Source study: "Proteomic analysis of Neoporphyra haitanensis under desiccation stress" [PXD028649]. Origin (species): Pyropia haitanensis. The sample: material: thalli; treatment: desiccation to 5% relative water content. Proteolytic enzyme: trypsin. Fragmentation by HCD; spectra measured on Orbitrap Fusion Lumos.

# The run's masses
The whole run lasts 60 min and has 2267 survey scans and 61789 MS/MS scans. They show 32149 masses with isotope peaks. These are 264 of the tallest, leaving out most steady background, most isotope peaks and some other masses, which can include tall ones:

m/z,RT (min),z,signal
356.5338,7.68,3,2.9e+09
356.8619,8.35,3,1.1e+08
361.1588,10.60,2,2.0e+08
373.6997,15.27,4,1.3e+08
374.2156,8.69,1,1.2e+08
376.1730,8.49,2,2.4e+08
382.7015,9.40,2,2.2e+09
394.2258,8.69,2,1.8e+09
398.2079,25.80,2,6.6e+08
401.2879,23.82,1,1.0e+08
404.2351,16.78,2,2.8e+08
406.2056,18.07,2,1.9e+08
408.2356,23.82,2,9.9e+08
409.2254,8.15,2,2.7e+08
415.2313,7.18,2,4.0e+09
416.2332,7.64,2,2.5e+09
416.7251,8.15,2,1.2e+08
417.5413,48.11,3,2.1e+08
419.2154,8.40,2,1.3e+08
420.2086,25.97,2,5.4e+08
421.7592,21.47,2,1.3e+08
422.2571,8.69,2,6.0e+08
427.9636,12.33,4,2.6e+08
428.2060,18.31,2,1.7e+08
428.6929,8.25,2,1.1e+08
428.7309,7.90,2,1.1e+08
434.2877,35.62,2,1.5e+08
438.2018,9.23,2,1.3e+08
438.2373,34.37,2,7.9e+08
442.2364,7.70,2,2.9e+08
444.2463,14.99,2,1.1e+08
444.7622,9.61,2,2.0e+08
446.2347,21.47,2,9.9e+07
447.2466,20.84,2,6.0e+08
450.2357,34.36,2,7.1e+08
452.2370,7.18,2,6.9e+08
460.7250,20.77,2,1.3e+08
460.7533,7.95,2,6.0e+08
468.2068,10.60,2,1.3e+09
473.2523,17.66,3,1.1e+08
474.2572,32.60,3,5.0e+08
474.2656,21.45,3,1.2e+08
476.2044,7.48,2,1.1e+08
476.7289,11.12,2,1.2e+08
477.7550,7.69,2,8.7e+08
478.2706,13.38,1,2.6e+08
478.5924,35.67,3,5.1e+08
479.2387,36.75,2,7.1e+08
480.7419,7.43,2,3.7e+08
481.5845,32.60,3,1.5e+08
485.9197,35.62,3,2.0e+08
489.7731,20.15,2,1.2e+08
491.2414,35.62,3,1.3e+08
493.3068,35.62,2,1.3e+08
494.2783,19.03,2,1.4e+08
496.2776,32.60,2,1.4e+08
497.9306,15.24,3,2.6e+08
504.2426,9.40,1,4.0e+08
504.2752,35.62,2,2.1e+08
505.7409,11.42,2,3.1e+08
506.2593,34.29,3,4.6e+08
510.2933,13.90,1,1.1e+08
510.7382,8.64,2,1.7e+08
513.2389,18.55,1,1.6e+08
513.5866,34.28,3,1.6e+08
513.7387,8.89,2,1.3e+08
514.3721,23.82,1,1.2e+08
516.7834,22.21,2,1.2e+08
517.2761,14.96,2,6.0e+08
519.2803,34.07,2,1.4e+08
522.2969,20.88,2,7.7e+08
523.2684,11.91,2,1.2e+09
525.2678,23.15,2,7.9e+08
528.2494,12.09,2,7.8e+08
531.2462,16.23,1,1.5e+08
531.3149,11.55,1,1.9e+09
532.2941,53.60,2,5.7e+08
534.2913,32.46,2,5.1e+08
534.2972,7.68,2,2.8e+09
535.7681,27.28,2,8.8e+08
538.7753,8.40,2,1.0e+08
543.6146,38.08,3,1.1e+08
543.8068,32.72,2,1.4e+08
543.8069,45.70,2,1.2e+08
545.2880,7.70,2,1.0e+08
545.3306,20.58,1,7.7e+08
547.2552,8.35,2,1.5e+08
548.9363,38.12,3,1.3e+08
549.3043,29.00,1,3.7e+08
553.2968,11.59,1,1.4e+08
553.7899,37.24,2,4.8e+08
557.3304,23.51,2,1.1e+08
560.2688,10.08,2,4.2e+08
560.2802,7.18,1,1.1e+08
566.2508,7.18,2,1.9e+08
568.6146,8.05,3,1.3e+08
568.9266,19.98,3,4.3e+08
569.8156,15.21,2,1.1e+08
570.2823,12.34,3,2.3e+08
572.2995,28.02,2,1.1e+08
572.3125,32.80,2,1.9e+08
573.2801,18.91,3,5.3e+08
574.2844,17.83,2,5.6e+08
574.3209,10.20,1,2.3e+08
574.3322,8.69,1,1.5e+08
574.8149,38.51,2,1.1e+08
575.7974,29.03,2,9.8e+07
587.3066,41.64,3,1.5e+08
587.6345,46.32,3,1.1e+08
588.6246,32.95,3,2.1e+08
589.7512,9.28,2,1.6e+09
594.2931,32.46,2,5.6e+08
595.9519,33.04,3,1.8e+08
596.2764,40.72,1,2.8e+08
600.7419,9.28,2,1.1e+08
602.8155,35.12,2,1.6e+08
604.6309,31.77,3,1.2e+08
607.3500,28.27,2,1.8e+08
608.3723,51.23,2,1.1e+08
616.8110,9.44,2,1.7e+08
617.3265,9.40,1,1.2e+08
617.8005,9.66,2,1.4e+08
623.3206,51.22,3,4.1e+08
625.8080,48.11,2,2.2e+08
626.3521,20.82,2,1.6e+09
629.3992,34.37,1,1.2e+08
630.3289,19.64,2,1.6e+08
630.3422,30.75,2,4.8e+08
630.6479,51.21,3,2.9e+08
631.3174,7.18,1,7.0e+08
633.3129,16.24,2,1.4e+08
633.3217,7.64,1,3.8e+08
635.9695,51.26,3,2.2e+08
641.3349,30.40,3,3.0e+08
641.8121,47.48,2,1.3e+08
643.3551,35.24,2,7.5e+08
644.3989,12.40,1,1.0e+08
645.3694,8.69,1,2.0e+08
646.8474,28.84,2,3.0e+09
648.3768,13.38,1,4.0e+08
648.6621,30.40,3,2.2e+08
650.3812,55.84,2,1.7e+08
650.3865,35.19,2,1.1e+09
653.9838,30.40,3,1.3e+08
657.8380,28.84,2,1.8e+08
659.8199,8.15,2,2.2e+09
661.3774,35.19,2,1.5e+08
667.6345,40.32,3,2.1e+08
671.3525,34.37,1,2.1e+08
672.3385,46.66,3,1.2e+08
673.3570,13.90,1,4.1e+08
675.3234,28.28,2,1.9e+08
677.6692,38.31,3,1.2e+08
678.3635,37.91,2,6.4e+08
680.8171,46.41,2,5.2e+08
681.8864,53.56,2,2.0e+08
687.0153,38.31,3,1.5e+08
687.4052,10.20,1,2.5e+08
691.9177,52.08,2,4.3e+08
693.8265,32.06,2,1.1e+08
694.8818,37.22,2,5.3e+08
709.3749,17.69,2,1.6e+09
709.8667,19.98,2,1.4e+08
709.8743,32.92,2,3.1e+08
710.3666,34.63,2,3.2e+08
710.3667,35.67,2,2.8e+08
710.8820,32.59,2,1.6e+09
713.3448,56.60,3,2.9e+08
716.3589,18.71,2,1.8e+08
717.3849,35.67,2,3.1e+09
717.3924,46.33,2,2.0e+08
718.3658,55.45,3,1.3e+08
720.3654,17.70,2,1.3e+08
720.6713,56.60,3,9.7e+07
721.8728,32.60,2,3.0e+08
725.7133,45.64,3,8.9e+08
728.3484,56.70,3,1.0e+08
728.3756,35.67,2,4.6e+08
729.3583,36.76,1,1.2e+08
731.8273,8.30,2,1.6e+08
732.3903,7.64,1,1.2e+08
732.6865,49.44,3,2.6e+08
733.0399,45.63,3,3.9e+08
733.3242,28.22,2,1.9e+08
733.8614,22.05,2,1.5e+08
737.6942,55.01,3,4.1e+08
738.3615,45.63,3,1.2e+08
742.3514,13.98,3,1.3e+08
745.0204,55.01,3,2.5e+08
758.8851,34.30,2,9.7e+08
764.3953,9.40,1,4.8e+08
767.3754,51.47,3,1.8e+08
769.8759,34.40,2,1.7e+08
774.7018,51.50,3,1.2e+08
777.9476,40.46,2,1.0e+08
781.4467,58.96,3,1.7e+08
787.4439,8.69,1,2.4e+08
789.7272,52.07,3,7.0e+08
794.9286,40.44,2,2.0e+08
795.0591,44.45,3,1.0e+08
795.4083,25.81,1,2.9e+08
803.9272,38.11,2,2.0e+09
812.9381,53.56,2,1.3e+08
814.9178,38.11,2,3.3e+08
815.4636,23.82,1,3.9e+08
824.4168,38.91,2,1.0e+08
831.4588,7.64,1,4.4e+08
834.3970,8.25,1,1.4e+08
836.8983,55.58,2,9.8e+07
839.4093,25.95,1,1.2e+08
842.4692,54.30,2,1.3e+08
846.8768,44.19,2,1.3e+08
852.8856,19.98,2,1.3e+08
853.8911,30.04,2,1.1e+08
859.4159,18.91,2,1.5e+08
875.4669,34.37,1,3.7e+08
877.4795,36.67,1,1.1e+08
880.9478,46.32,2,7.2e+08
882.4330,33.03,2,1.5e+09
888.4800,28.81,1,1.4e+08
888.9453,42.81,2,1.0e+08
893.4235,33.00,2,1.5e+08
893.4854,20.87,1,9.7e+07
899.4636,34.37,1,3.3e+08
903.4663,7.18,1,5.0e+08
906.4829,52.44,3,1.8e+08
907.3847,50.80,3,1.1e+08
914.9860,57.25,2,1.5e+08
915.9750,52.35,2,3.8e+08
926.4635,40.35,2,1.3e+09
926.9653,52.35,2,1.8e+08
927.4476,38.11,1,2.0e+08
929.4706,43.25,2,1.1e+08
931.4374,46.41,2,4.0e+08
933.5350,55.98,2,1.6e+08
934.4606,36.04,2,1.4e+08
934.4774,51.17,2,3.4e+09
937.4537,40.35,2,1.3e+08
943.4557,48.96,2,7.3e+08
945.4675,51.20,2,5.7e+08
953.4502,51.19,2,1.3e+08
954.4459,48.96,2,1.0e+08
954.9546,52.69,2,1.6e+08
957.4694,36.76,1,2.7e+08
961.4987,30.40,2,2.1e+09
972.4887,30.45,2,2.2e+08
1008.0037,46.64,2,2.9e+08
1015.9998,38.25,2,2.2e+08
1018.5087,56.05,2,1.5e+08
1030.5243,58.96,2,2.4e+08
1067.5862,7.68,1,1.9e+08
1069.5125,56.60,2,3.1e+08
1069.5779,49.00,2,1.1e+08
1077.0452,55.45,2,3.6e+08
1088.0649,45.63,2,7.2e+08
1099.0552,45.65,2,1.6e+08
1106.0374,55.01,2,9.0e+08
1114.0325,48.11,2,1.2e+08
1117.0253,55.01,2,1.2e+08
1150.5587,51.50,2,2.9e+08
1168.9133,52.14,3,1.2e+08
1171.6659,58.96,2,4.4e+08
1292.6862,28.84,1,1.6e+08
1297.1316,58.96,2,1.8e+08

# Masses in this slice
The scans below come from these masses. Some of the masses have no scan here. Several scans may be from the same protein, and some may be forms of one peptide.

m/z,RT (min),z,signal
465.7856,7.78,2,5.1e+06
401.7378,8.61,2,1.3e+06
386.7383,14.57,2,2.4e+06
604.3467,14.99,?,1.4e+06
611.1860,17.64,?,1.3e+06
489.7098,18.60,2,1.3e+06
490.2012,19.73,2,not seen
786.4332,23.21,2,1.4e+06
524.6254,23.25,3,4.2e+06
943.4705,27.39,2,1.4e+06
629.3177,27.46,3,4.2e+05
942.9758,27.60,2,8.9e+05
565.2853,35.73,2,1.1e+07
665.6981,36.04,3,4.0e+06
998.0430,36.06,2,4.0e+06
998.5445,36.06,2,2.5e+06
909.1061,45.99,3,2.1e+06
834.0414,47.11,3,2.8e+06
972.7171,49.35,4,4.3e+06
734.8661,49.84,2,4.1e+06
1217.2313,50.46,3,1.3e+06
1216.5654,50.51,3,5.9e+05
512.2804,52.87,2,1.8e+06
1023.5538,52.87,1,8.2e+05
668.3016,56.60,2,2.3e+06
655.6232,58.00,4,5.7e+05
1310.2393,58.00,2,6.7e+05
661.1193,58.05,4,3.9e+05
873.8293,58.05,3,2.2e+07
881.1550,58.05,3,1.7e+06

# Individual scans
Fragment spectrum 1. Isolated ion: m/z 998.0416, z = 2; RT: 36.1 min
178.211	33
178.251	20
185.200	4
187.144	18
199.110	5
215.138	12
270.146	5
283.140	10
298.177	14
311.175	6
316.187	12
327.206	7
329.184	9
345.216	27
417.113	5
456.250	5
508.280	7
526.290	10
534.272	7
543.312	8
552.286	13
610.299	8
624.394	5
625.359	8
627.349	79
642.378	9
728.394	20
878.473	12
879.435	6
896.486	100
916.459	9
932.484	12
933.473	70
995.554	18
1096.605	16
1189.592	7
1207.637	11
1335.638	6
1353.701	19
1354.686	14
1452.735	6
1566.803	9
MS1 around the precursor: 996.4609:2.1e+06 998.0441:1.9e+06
Top hit: TLTLNVEQTVPATPGQPTK (prob. 99%)
Peak labels:
* 187.144 = a2
* 215.138 = b2
* 270.146 = PAT internal
* 283.140 = PGQ internal
* 298.177 = b3-H2O
* 316.187 = b3
* 327.206 = y3-H2O
* 329.184 = TLN internal
* 345.216 = y3
* 456.250 = y4-NH3
* 526.290 = b5-NH3
* 543.312 = b5
* 625.359 = b6-NH3
* 627.349 = y6
* 642.378 = b6
* 728.394 = y7
* 878.473 = y9-H2O
* 896.486 = y9
* 995.554 = y10
* 1096.605 = y11
* 1207.637 = y12-NH3
* 1353.701 = y13
* 1566.803 = y15

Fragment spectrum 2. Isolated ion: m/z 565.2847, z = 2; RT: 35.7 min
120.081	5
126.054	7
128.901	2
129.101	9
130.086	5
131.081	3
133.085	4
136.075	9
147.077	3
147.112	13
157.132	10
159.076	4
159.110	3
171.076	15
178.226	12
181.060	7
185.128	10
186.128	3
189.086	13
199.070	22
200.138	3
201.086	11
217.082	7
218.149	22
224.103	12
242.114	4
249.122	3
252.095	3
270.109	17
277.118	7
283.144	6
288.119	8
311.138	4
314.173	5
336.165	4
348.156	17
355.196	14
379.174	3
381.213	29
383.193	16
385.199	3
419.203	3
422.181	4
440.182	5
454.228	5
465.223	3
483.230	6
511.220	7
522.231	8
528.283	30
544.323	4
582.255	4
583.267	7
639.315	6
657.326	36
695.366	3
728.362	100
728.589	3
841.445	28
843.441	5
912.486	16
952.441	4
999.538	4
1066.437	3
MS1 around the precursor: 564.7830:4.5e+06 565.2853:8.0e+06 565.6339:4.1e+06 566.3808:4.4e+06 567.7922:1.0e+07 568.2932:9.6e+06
Top hit: EAALSEFYAK picked at isotope +1 (prob. 95%)
Peak labels:
* 120.081 = imm(F)
* 129.101 = y1-H2O
* 130.086 = y1-NH3
* 136.075 = imm(Y)
* 147.112 = y1
* 200.138 = y2-H2O
* 201.086 = b2
* 218.149 = y2
* 381.213 = y3
* 440.182 = EFY internal
* 454.228 = b5-H2O
* 511.220 = EFYA internal
* 528.283 = y4
* 583.267 = b6-H2O
* 639.315 = y5-H2O
* 657.326 = y5

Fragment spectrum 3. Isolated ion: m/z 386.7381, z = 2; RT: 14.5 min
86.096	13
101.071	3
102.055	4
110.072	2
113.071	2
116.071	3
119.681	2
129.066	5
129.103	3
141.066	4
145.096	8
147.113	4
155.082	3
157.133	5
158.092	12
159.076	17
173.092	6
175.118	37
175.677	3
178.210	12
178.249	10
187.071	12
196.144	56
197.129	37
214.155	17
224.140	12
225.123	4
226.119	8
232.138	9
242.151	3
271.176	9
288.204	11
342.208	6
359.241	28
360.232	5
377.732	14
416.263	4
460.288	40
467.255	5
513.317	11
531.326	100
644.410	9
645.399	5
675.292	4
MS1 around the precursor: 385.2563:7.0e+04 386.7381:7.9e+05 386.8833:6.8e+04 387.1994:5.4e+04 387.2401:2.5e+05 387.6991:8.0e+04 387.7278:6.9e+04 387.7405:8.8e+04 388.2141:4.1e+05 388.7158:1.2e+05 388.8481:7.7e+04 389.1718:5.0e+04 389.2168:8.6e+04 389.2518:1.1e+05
Top hit: QLATALR (prob. 99%)
Peak labels:
* 86.096 = imm(L/I)
* 101.071 = a1
* 145.096 = AT-CO internal
* 155.082 = AT-H2O internal
* 158.092 = y1-NH3
* 173.092 = AT internal
* 175.118 = y1
* 214.155 = a2
* 224.140 = b2-H2O
* 225.123 = b2-NH3
* 242.151 = b2
* 271.176 = y2-NH3
* 288.204 = y2
* 359.241 = y3
* 377.732 = precursor-H2O^2
* 460.288 = y4
* 513.317 = y5-H2O
* 531.326 = y5
* 644.410 = y6

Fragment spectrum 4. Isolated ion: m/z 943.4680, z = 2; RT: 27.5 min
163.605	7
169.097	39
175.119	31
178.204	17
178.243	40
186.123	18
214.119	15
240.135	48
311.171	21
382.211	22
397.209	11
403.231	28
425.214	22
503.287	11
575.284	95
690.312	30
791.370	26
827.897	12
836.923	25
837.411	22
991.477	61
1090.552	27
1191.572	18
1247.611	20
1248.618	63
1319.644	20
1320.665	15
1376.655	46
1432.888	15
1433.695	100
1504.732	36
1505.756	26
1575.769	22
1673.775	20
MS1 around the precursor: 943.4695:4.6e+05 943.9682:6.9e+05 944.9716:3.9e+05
Top hit: AAAPAAGGAGTVSLTN[+0.9840]GDLDR (prob. 99%)
Peak labels:
* 169.097 = AP internal
* 175.119 = y1
* 186.123 = a3
* 214.119 = b3
* 240.135 = AAP internal
* 311.171 = b4
* 382.211 = b5
* 403.231 = y3
* 425.214 = PAAGGA internal
* 575.284 = y5
* 690.312 = y6
* 791.370 = y7
* 827.897 = y18-H2O^2
* 836.923 = y18^2
* 991.477 = y9
* 1090.552 = y10
* 1191.572 = y11
* 1248.618 = y12
* 1319.644 = y13
* 1376.655 = y14
* 1433.695 = y15
* 1504.732 = y16
* 1575.769 = y17

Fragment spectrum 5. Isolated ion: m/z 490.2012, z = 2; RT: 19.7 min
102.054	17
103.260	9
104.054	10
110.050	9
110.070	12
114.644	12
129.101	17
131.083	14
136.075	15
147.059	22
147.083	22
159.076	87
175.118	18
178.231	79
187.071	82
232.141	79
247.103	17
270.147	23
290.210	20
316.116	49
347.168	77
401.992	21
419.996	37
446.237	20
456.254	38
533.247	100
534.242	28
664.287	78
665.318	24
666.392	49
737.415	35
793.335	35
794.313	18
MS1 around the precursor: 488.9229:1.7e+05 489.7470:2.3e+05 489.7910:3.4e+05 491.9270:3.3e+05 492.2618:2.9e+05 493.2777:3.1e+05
Top hit: DAEMWN[+0.9840]GR (prob. 99%)
Peak labels:
* 102.054 = imm(E)
* 104.054 = imm(M)
* 159.076 = a2
* 175.118 = y1
* 187.071 = b2
* 232.141 = y2
* 316.116 = b3
* 347.168 = y3
* 533.247 = y4
* 664.287 = y5
* 793.335 = y6

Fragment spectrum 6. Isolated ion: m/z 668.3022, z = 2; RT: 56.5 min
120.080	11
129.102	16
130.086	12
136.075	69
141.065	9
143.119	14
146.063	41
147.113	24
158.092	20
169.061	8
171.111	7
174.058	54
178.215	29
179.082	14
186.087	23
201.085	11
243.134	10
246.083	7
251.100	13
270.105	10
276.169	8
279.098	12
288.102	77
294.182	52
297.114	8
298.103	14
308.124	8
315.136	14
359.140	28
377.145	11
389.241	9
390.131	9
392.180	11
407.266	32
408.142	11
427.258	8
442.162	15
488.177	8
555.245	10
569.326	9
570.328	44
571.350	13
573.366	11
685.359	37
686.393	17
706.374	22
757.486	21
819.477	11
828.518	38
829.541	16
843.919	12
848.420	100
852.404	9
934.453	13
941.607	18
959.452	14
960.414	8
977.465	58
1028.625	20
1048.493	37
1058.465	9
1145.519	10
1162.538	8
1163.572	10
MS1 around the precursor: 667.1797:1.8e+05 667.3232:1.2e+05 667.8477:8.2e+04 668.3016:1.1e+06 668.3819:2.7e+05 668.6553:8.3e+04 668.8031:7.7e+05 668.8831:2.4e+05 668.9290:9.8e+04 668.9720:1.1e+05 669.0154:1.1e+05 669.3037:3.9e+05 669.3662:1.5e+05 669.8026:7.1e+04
Top hit: [+42.0106]-MNAEYDYLFK (prob. 99%)
Peak labels:
* 120.080 = imm(F)
* 129.102 = y1-H2O
* 130.086 = y1-NH3
* 136.075 = imm(Y)
* 146.063 = a1
* 147.113 = y1
* 158.092 = NA-CO internal
* 174.058 = b1
* 186.087 = NA internal
* 201.085 = AE internal
* 276.169 = y2-H2O
* 279.098 = YD internal
* 288.102 = b2
* 294.182 = y2
* 359.140 = b3
* 390.131 = EYD-H2O internal
* 392.180 = DYL internal
* 407.266 = y3
* 408.142 = EYD internal
* 442.162 = YDY internal
* 488.177 = b4
* 555.245 = YDYL internal
* 570.328 = y4
* 685.359 = y5
* 848.420 = y6
* 959.452 = y7-H2O
* 977.465 = y7
* 1048.493 = y8
* 1145.519 = y9-NH3
* 1162.538 = y9

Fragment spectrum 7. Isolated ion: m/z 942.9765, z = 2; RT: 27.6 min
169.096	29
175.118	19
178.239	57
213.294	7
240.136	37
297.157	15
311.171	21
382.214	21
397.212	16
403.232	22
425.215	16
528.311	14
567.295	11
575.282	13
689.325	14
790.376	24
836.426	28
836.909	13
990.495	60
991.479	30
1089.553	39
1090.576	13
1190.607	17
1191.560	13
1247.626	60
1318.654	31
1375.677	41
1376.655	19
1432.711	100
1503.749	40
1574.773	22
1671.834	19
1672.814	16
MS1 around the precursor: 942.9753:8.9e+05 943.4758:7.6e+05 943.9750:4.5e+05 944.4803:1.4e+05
Relative to scan 4, the neutral mass is about 0.98 Da lighter. Recurring here: scan 4's b4, b5, y1, y3 and y5. Shifted by that mass: that scan's y6 to 689.325, y7 to 790.376, y9 to 990.495, y10 to 1089.553, y11 to 1190.607.
Top hit: AAAPAAGGAGTVSLTNGDLDR (prob. 99%)
Peak labels:
* 169.096 = AP internal
* 175.118 = y1
* 240.136 = AAP internal
* 297.157 = PAAG internal
* 311.171 = b4
* 382.214 = b5
* 403.232 = y3
* 425.215 = PAAGGA internal
* 567.295 = b8
* 575.282 = y5
* 689.325 = y6
* 790.376 = y7
* 836.426 = y18^2
* 990.495 = y9
* 1089.553 = y10
* 1190.607 = y11
* 1247.626 = y12
* 1318.654 = y13
* 1375.677 = y14
* 1432.711 = y15
* 1503.749 = y16
* 1574.773 = y17
* 1671.834 = y18

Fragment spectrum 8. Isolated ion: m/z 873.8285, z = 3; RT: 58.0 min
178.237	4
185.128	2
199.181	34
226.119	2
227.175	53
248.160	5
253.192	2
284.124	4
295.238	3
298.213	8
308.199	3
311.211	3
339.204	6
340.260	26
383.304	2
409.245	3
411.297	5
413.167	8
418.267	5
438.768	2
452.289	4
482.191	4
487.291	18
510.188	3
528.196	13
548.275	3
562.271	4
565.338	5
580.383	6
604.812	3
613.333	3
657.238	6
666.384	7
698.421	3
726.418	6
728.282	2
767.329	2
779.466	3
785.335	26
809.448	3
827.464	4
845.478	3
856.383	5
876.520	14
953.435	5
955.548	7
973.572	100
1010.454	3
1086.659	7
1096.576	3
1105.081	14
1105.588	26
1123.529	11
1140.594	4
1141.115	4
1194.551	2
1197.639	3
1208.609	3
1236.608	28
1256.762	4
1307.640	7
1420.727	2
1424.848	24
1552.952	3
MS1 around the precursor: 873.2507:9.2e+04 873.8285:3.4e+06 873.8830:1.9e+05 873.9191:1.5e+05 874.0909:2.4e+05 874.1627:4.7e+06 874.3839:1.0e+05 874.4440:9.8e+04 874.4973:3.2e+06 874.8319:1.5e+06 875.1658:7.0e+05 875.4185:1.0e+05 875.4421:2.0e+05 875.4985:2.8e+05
Top hit: LLLAPGEEDEKPAGLIPPLTFGLTK (prob. 99%)
Peak labels:
* 185.128 = LA internal
* 199.181 = a2
* 226.119 = APG internal
* 227.175 = b2
* 248.160 = y2
* 284.124 = PGE internal
* 298.213 = LLA internal
* 308.199 = IPP internal
* 339.204 = LAPG internal
* 340.260 = b3
* 383.304 = a4
* 409.245 = PPLT internal
* 411.297 = b4
* 413.167 = PGEE internal
* 418.267 = y4
* 438.768 = y8^2
* 452.289 = PAGLI internal
* 487.291 = y9^2
* 528.196 = PGEED internal
* 565.338 = y5
* 613.333 = PPLTFG internal
* 657.238 = PGEEDE internal
* 666.384 = y6
* 779.466 = y7
* 876.520 = y8
* 973.572 = y9
* 1086.659 = y10
* 1096.576 = y21-NH3^2
* 1105.081 = y21^2
* 1105.588 = y21^2+i
* 1256.762 = y12
* 1420.727 = b14
* 1424.848 = y14
* 1552.952 = y15

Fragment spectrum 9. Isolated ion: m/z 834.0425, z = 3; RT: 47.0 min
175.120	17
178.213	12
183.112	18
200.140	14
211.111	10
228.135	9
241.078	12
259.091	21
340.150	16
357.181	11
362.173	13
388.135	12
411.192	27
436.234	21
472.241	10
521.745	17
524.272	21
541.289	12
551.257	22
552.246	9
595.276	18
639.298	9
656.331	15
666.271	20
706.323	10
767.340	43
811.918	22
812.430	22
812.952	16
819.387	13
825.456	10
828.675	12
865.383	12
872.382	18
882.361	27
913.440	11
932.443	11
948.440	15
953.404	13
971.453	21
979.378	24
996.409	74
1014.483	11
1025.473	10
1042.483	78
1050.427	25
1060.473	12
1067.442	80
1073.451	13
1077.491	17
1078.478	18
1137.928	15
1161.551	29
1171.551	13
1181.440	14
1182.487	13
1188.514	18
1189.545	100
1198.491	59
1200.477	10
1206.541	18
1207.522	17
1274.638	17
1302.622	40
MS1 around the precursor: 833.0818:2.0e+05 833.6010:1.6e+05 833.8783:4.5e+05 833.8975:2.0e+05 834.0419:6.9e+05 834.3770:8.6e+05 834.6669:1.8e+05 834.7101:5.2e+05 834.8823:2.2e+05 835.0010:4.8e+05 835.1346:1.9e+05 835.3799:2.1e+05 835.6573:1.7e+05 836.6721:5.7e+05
Top hit: EGGVDRQ[+0.9840]EVAFLMANDTDDFNR (prob. 90%)
Peak labels:
* 175.120 = y1
* 259.091 = Q[+0.9840]E internal
* 436.234 = y3
* 521.745 = b10^2
* 551.257 = y4
* 595.276 = b11^2
* 767.340 = y6
* 872.382 = b8
* 882.361 = y7
* 971.453 = b9
* 979.378 = y8-NH3
* 996.409 = y8
* 1014.483 = a10
* 1025.473 = b10-NH3
* 1042.483 = b10
* 1050.427 = y9-NH3
* 1067.442 = y9
* 1161.551 = a11
* 1171.551 = b11-H2O
* 1181.440 = y10-NH3
* 1189.545 = b11
* 1198.491 = y10
* 1274.638 = a12
* 1302.622 = b12

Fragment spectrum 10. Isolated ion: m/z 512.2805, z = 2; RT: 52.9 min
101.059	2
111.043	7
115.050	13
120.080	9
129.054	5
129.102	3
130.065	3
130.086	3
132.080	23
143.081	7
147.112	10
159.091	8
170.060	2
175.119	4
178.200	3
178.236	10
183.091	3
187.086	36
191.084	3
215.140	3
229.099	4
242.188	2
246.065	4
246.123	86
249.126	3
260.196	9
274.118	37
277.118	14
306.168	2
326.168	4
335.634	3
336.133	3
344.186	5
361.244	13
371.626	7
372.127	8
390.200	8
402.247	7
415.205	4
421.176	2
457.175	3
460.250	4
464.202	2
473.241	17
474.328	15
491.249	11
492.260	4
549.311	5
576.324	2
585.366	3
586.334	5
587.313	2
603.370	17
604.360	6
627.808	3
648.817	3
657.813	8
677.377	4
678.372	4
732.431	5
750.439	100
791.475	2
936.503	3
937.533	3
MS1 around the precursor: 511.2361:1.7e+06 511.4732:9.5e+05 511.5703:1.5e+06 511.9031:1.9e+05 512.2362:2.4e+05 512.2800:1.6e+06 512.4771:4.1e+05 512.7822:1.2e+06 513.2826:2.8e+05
Top hit: SWFELTLK (prob. 99%)
Peak labels:
* 120.080 = imm(F)
* 129.102 = y1-H2O
* 130.086 = y1-NH3
* 147.112 = y1
* 159.091 = imm(W)
* 215.140 = LT internal
* 242.188 = y2-H2O
* 246.123 = a2
* 260.196 = y2
* 274.118 = b2
* 277.118 = FE internal
* 361.244 = y3
* 390.200 = FEL internal
* 460.250 = y7-NH3^2
* 474.328 = y4
* 491.249 = FELT internal
* 603.370 = y5
* 732.431 = y6-H2O
* 750.439 = y6

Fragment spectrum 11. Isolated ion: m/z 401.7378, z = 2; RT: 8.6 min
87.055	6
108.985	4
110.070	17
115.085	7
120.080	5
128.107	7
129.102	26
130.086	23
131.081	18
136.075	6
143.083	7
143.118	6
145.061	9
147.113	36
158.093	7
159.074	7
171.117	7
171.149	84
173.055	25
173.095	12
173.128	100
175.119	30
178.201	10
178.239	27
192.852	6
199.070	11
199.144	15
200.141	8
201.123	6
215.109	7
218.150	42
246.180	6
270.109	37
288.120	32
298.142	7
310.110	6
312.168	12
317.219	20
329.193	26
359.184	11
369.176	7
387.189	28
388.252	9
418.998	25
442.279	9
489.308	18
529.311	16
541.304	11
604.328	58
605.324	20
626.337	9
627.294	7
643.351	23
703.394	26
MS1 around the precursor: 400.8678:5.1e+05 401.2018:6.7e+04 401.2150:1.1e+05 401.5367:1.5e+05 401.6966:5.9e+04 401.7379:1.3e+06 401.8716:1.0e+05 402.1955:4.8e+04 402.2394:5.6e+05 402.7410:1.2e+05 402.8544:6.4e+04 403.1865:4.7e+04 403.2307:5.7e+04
Top hit: VVDTAVAK (prob. 99%)
Peak labels:
* 129.102 = y1-H2O
* 130.086 = y1-NH3
* 147.113 = y1
* 171.149 = a2
* 199.144 = b2
* 201.123 = y2-NH3
* 218.150 = y2
* 270.109 = DTA-H2O internal
* 288.120 = DTA internal
* 317.219 = y3
* 387.189 = VDTA internal
* 388.252 = y4
* 489.308 = y5
* 604.328 = y6
* 703.394 = y7

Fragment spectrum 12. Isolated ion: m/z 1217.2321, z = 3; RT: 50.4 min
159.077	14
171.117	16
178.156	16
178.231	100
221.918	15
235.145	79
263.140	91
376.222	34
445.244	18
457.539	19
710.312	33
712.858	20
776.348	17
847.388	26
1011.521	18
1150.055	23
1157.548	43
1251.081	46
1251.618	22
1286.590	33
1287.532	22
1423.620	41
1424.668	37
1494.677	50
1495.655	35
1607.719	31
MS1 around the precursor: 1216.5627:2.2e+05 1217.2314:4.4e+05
Top hit: YVLASPETATDSDYNGISGVIAHEYFHNYSGNR picked at isotope +2 (prob. 50%) or YVLASPETATDSDYN[+0.9840]GISGVIAHEYFHNYSGNR picked at isotope +1 (prob. 5%)
Peak labels (top candidate):
* 159.077 = AS internal
* 235.145 = a2
* 263.140 = b2
* 376.222 = b3
* 710.312 = y6
* 847.388 = y7
* 1423.620 = y11
* 1494.677 = y12
* 1495.655 = b14-H2O
* 1607.719 = y13

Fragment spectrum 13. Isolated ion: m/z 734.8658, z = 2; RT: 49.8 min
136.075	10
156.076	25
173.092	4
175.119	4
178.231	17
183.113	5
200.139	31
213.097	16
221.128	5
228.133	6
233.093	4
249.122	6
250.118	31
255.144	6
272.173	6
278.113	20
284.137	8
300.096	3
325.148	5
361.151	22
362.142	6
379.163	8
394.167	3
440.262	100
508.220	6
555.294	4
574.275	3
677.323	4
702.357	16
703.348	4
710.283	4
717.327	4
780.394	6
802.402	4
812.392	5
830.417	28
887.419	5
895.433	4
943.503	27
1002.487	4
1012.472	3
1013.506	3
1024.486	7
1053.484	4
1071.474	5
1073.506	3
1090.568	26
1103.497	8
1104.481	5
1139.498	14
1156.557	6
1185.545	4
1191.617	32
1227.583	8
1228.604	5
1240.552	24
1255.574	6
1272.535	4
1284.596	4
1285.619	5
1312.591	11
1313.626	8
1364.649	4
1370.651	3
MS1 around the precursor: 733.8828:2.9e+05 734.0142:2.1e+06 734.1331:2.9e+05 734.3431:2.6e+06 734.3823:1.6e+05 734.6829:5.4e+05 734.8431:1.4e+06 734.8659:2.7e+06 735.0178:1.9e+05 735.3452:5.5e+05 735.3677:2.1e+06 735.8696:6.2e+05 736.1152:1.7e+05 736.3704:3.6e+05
Top hit: NYTFLQFDPAPR (prob. 99%)
Peak labels:
* 136.075 = imm(Y)
* 175.119 = y1
* 221.128 = TF-CO internal
* 249.122 = TF internal
* 250.118 = a2
* 255.144 = y2-NH3
* 272.173 = y2
* 278.113 = b2
* 361.151 = b3-H2O
* 379.163 = b3
* 440.262 = y4
* 508.220 = b4-H2O
* 555.294 = y5
* 702.357 = y6
* 830.417 = y7
* 943.503 = y8
* 1090.568 = y9
* 1191.617 = y10

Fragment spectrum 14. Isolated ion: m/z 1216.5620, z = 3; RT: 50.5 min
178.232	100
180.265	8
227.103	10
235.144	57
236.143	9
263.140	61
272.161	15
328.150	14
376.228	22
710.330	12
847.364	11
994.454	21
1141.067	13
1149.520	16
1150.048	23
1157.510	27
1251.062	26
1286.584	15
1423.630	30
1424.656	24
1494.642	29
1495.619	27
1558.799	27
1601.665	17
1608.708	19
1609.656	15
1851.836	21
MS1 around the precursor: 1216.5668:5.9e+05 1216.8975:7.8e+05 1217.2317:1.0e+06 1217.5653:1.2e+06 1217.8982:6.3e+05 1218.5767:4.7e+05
Top hit: YVLASPETATDSDYNGISGVIAHEYFHNYSGNR (prob. 90%)
Peak labels:
* 227.103 = PE internal
* 235.144 = a2
* 263.140 = b2
* 272.161 = LAS internal
* 328.150 = PET internal
* 376.228 = b3
* 710.330 = y6
* 847.364 = y7
* 994.454 = y8
* 1149.520 = y20^2
* 1157.510 = y9
* 1286.584 = y10
* 1423.630 = y11
* 1494.642 = y12

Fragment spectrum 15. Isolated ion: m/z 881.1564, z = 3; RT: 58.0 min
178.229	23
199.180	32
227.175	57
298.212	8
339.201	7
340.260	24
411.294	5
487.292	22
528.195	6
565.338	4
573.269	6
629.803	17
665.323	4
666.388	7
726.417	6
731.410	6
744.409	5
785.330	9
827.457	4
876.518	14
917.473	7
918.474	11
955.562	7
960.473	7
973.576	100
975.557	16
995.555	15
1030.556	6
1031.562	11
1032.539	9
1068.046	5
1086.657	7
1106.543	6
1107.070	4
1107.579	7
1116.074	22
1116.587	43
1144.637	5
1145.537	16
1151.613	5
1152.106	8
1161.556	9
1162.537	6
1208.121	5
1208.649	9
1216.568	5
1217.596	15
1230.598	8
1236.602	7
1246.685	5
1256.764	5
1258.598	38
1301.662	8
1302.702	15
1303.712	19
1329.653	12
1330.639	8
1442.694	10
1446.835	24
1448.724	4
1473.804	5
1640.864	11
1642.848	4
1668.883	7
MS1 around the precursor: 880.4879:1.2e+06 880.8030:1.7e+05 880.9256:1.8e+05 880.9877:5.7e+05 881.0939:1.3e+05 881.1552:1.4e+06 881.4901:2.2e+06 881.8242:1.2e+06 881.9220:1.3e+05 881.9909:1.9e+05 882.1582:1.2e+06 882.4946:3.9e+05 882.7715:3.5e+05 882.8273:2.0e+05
Relative to scan 8, this peptide measures about 21.98 Da heavier. The peaks in common include scan 8's b4, y5, y6, y8, y9, y9^2, y10 and y12. Shifted by that mass, divided by the ion's charge: scan 8's b14 to 1442.694, y21^2 to 1116.074.
Top hit: LLLAPGEEDEKPAGLIPPLTFGLTK + a sodium ion in place of a proton (+21.982 Da) (site open) (prob. 90%)
Peak labels:
* 199.180 = a2
* 227.175 = b2
* 298.212 = LLA internal
* 339.201 = LAPG internal
* 340.260 = b3
* 411.294 = b4
* 487.292 = y9^2
* 565.338 = y5
* 666.388 = y6
* 876.518 = y8
* 955.562 = y9-H2O
* 960.473 = b9
* 973.576 = y9
* 1030.556 = b20-NH3^2
* 1086.657 = y10
* 1107.070 = y21-H2O^2
* 1107.579 = y21-NH3^2
* 1116.074 = y21^2
* 1151.613 = y22^2
* 1152.106 = y22^2+i
* 1208.121 = y23^2
* 1217.596 = b11
* 1256.764 = y12
* 1442.694 = b14
* 1668.883 = b16

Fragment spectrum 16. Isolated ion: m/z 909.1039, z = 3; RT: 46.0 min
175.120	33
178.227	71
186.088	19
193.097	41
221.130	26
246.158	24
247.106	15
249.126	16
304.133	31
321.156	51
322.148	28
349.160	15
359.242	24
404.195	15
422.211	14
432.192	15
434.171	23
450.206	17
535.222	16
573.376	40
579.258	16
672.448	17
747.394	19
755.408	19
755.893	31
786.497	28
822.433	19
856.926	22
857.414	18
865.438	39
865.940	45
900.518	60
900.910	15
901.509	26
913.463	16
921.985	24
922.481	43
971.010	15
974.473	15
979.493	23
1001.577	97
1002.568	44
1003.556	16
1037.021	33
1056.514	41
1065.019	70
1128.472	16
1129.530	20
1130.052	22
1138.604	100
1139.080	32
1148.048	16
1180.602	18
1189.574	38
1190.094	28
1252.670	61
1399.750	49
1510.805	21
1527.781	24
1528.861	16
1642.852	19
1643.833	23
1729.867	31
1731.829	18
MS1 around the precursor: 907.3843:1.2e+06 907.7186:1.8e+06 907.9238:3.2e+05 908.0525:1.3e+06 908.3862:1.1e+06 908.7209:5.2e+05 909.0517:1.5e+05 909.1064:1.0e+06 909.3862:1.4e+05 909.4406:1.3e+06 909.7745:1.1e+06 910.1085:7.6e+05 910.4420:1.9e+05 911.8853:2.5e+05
Top hit: GAGYTFGNDISDQFNHTNNVTLIAR (prob. 99%)
Peak labels:
* 175.120 = y1
* 186.088 = b3
* 221.130 = TF-CO internal
* 246.158 = y2
* 249.126 = TF internal
* 359.242 = y3
* 432.192 = b5-H2O
* 434.171 = FGND internal
* 450.206 = b5
* 573.376 = y5
* 579.258 = b6-H2O
* 672.448 = y6
* 755.408 = y13-H2O^2
* 755.893 = y13-NH3^2
* 786.497 = y7
* 856.926 = y15-NH3^2
* 865.438 = y15^2
* 865.940 = y15^2+i
* 900.518 = y8
* 913.463 = y16-NH3^2
* 921.985 = y16^2
* 922.481 = y16^2+i
* 979.493 = y17^2
* 1001.577 = y9
* 1056.514 = y19-NH3^2
* 1065.019 = y19^2
* 1129.530 = y20-H2O^2
* 1130.052 = y20-NH3^2
* 1252.670 = y11
* 1399.750 = y12
* 1510.805 = y13-NH3
* 1527.781 = y13
* 1642.852 = y14
* 1729.867 = y15

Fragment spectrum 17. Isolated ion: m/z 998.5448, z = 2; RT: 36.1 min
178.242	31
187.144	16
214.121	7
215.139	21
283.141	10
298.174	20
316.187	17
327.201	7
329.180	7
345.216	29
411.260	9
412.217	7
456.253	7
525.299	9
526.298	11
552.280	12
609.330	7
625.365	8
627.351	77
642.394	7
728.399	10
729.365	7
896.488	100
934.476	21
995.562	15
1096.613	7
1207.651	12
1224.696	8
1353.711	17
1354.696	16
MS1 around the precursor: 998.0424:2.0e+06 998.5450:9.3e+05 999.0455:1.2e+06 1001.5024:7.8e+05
Top hit: TLTLNVEQTVPATPGQPTK picked at isotope +1 (prob. 99%)
Peak labels:
* 187.144 = a2
* 214.121 = NV internal
* 215.139 = b2
* 283.141 = PGQ internal
* 298.174 = b3-H2O
* 316.187 = b3
* 327.201 = y3-H2O
* 345.216 = y3
* 411.260 = b4-H2O
* 456.253 = y4-NH3
* 525.299 = b5-H2O
* 526.298 = b5-NH3
* 552.280 = PATPGQ internal
* 609.330 = y6-H2O
* 625.365 = b6-NH3
* 627.351 = y6
* 642.394 = b6
* 728.399 = y7
* 896.488 = y9
* 995.562 = y10
* 1096.613 = y11
* 1207.651 = y12-NH3
* 1353.711 = y13

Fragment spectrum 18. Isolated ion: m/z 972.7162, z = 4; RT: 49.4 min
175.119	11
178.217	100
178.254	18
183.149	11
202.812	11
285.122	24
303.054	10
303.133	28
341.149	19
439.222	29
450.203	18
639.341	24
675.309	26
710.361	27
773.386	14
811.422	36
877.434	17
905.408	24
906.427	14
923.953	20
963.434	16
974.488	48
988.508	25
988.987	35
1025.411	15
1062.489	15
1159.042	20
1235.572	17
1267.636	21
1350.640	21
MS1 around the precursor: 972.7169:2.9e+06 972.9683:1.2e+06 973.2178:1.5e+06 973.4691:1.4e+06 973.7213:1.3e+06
Top hit: SSQFPQDAGPMAHPIRPESYVEIN[+0.9840]NFYTATVYEK (prob. 45%) or SSQFPQDAGPMAHPIRPESYVEINN[+0.9840]FYTATVYEK (prob. 25%) or SSQFPQDAGPMAHPIRPESYVEINNFYTATVYEK picked at isotope +1 (prob. 15%)
Peak labels (top candidate):
* 285.122 = b3-H2O
* 303.133 = b3
* 341.149 = PQD internal
* 439.222 = y3
* 450.203 = b4
* 639.341 = y5
* 675.309 = b6
* 811.422 = y7
* 974.488 = y8
* 1267.636 = y21^2
* 1350.640 = y11

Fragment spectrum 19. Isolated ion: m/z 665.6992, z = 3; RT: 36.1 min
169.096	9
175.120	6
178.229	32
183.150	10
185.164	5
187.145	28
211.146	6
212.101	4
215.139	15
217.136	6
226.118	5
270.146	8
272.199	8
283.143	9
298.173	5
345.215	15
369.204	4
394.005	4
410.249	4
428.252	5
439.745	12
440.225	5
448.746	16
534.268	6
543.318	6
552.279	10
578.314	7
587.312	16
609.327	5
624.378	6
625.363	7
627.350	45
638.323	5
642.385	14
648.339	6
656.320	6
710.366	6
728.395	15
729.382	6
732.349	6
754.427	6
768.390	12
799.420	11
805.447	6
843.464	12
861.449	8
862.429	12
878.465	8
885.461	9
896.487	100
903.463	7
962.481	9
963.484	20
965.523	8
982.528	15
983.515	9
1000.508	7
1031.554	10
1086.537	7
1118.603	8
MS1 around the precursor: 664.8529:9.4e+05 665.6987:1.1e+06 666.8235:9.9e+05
The same neutral mass as scan 1, at another charge and at about the same time. Recurring here: that scan's b2, b5, b6, y3, y6, y7 and y9.
Top hit: TLTLNVEQTVPATPGQPTK (prob. 90%)
Peak labels:
* 169.096 = PA internal
* 187.145 = a2
* 215.139 = b2
* 226.118 = QP internal
* 270.146 = PAT internal
* 283.143 = PGQ internal
* 298.173 = b3-H2O
* 345.215 = y3
* 428.252 = TLNV internal
* 439.745 = y9-H2O^2
* 448.746 = y9^2
* 543.318 = b5
* 552.279 = PATPGQ internal
* 609.327 = y6-H2O
* 624.378 = b6-H2O
* 625.363 = b6-NH3
* 627.350 = y6
* 642.385 = b6
* 728.395 = y7
* 878.465 = y9-H2O
* 896.487 = y9
* 982.528 = b9-H2O
* 983.515 = b9-NH3

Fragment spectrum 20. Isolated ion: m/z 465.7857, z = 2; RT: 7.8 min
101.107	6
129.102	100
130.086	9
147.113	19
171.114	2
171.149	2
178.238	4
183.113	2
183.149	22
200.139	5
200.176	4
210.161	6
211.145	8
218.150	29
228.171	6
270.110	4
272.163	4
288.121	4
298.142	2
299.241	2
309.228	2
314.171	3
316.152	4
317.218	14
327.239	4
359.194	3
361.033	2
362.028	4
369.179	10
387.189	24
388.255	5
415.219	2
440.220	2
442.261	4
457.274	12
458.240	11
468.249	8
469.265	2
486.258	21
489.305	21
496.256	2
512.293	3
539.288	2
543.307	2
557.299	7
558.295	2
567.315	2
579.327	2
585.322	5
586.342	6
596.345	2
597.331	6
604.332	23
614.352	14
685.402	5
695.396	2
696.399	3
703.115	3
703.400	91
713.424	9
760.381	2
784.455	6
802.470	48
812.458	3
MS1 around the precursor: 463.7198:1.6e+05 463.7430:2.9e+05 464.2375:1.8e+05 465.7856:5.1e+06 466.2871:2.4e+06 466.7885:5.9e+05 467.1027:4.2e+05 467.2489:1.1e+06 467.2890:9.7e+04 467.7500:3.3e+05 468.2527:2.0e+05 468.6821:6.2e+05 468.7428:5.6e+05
Relative to scan 11, the neutral mass is about 128.10 Da heavier. The peaks in common include scan 11's y1, y2, y3, y4, y5, y6 and y7. Moved by the same mass: scan 11's b2 to 327.239 (b3 here).
Top hit: KVVDTAVAK (prob. 99%)
Peak labels:
* 101.107 = a1
* 129.102 = y1-H2O
* 130.086 = y1-NH3
* 147.113 = y1
* 171.114 = AV internal
* 200.139 = y2-H2O
* 200.176 = a2
* 210.161 = b2-H2O
* 211.145 = b2-NH3
* 218.150 = y2
* 228.171 = b2
* 270.110 = DTA-H2O internal
* 272.163 = b5^2
* 288.121 = DTA internal
* 298.142 = VDT-H2O internal
* 299.241 = a3
* 309.228 = b3-H2O
* 314.171 = VVD internal
* 316.152 = VDT internal
* 317.218 = y3
* 327.239 = b3
* 387.189 = VDTA internal
* 388.255 = y4
* 415.219 = VVDT internal
* 442.261 = b4
* 457.274 = precursor-NH3^2
* 489.305 = y5
* 543.307 = b5
* 596.345 = b6-H2O
* 597.331 = b6-NH3
* 604.332 = y6
* 614.352 = b6
* 696.399 = b7-NH3
* 703.400 = y7
* 713.424 = b7
* 784.455 = b8
* 802.470 = y8

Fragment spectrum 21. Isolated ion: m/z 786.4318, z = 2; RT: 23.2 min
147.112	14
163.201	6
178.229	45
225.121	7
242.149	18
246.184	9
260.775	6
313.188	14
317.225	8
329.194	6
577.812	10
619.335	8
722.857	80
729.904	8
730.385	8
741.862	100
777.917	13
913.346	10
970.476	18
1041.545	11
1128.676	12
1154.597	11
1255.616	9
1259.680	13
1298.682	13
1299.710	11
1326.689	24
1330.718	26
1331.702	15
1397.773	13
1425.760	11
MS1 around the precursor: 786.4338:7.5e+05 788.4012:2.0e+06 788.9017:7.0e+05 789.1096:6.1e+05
Top hit: IQAMASRPDALTAVK (prob. 99%)
Peak labels:
* 147.112 = y1
* 225.121 = b2-NH3
* 242.149 = b2
* 246.184 = y2
* 313.188 = b3
* 317.225 = y3
* 577.812 = b11^2
* 729.904 = y14^2
* 777.917 = precursor-NH3^2
* 970.476 = b9
* 1154.597 = b11
* 1259.680 = y12
* 1326.689 = b13
* 1330.718 = y13
* 1425.760 = b14

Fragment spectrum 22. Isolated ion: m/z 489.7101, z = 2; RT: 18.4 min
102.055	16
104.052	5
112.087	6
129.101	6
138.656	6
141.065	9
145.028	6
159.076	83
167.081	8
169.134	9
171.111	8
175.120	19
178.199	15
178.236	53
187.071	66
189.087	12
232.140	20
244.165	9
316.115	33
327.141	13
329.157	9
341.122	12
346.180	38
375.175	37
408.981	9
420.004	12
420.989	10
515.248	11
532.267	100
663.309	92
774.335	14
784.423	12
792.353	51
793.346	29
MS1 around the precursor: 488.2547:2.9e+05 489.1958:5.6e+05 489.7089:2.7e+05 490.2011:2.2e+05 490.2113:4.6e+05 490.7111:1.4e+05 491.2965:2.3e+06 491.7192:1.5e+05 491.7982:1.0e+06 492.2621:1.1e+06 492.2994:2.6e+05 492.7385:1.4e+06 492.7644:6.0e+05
Against scan 5, this peptide measures about 0.98 Da lighter. Shared peaks include scan 5's b2, b3, y1 and y2. Shifted by that mass: that scan's y3 to 346.180, y4 to 532.267, y5 to 663.309, y6 to 792.353.
Top hit: DAEMWNGR (prob. 99%)
Peak labels:
* 102.055 = imm(E)
* 104.052 = imm(M)
* 112.087 = imm(R-NH3)
* 159.076 = a2
* 175.120 = y1
* 187.071 = b2
* 232.140 = y2
* 316.115 = b3
* 329.157 = y3-NH3
* 346.180 = y3
* 532.267 = y4
* 663.309 = y5
* 774.335 = y6-H2O
* 792.353 = y6

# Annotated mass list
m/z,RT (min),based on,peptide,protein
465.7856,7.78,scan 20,KVVDTAVAK,Uncharacterized protein (A0ACC3C0A0)
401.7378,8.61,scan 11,VVDTAVAK,Uncharacterized protein (A0ACC3C0A0)
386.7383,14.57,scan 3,QLATALR,Uncharacterized protein (A0ACC3BR16)
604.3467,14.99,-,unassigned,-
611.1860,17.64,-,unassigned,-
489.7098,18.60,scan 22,DAEMWNGR,Uncharacterized protein (A0ACC3CB70)
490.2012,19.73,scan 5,DAEMWN[+0.9840]GR,Uncharacterized protein (A0ACC3CB70)
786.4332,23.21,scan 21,IQAMASRPDALTAVK,Uncharacterized protein (A0ACC3BR16)
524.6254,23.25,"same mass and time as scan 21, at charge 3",IQAMASRPDALTAVK,Uncharacterized protein (A0ACC3BR16)
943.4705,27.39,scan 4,AAAPAAGGAGTVSLTN[+0.9840]GDLDR,Uncharacterized protein (A0ACC3BUI7)
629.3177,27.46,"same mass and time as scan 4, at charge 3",AAAPAAGGAGTVSLTN[+0.9840]GDLDR,Uncharacterized protein (A0ACC3BUI7)
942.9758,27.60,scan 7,AAAPAAGGAGTVSLTNGDLDR,Uncharacterized protein (A0ACC3BUI7)
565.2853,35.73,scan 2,EAALSEFYAK picked at isotope +1,Uncharacterized protein (A0ACC3BR16)
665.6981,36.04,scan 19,TLTLNVEQTVPATPGQPTK,Uncharacterized protein (A0ACC3BR16)
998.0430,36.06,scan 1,TLTLNVEQTVPATPGQPTK,Uncharacterized protein (A0ACC3BR16)
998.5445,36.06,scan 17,TLTLNVEQTVPATPGQPTK picked at isotope +1,Uncharacterized protein (A0ACC3BR16)
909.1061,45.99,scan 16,GAGYTFGNDISDQFNHTNNVTLIAR,Uncharacterized protein (A0ACC3BUI7)
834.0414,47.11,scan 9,EGGVDRQ[+0.9840]EVAFLMANDTDDFNR,Uncharacterized protein (A0ACC3BR16)
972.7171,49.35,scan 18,SSQFPQDAGPMAHPIRPESYVEIN[+0.9840]NFYTATVYEK (uncertain),Uncharacterized protein (A0ACC3BR16)
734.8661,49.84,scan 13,NYTFLQFDPAPR,Uncharacterized protein (A0ACC3BUI7)
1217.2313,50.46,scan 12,YVLASPETATDSDYNGISGVIAHEYFHNYSGNR picked at isotope +2 (uncertain),"Uncharacterized protein (A0ACC3BR16), if the peptide is right"
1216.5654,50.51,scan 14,YVLASPETATDSDYNGISGVIAHEYFHNYSGNR,Uncharacterized protein (A0ACC3BR16)
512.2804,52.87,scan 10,SWFELTLK,Uncharacterized protein (A0ACC3BR16)
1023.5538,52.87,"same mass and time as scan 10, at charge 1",SWFELTLK,Uncharacterized protein (A0ACC3BR16)
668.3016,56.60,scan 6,[+42.0106]-MNAEYDYLFK,Uncharacterized protein (A0ACC3C0A0)
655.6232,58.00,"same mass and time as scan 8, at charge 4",LLLAPGEEDEKPAGLIPPLTFGLTK,Uncharacterized protein (A0ACC3CB70)
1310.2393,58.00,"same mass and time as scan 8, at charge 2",LLLAPGEEDEKPAGLIPPLTFGLTK,Uncharacterized protein (A0ACC3CB70)
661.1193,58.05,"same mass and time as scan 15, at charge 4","LLLAPGEEDEKPAGLIPPLTFGLTK plus a sodium ion in place of a proton (+21.982 Da), site not determined",Uncharacterized protein (A0ACC3CB70)
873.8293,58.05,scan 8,LLLAPGEEDEKPAGLIPPLTFGLTK,Uncharacterized protein (A0ACC3CB70)
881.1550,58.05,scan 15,LLLAPGEEDEKPAGLIPPLTFGLTK with a sodium ion in place of a proton (+21.982 Da); the site is not settled,Uncharacterized protein (A0ACC3CB70)

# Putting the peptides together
- Scans 1, 2, 3, 9, 10, 14, 17, 18, 19 and 21: 8 peptides of Uncharacterized protein (I4F81_002967, A0ACC3BR16, Pyropia yezoensis). These scans cover residues 372-404, 409-416, 451-484, 563-581, 650-671, 757-763, 843-852 and 866-880 of its 986 residues. Scan 12 may belong here too.
- Scans 4, 7, 13 and 16: 3 peptides of Uncharacterized protein (I4F81_003711, A0ACC3BUI7, Pyropia yezoensis). These scans cover residues 48-68, 273-297 and 341-352 of its 367 residues.
- Scans 5, 8, 15 and 22: 2 peptides of Uncharacterized protein (I4F81_009612, A0ACC3CB70, Pyropia yezoensis). These scans cover residues 158-190 of its 223 residues.
- Scans 6, 11 and 20: 3 peptides of Uncharacterized protein (I4F81_006100, A0ACC3C0A0, Pyropia yezoensis). These scans cover residues 1-10 and 129-137 of its 203 residues.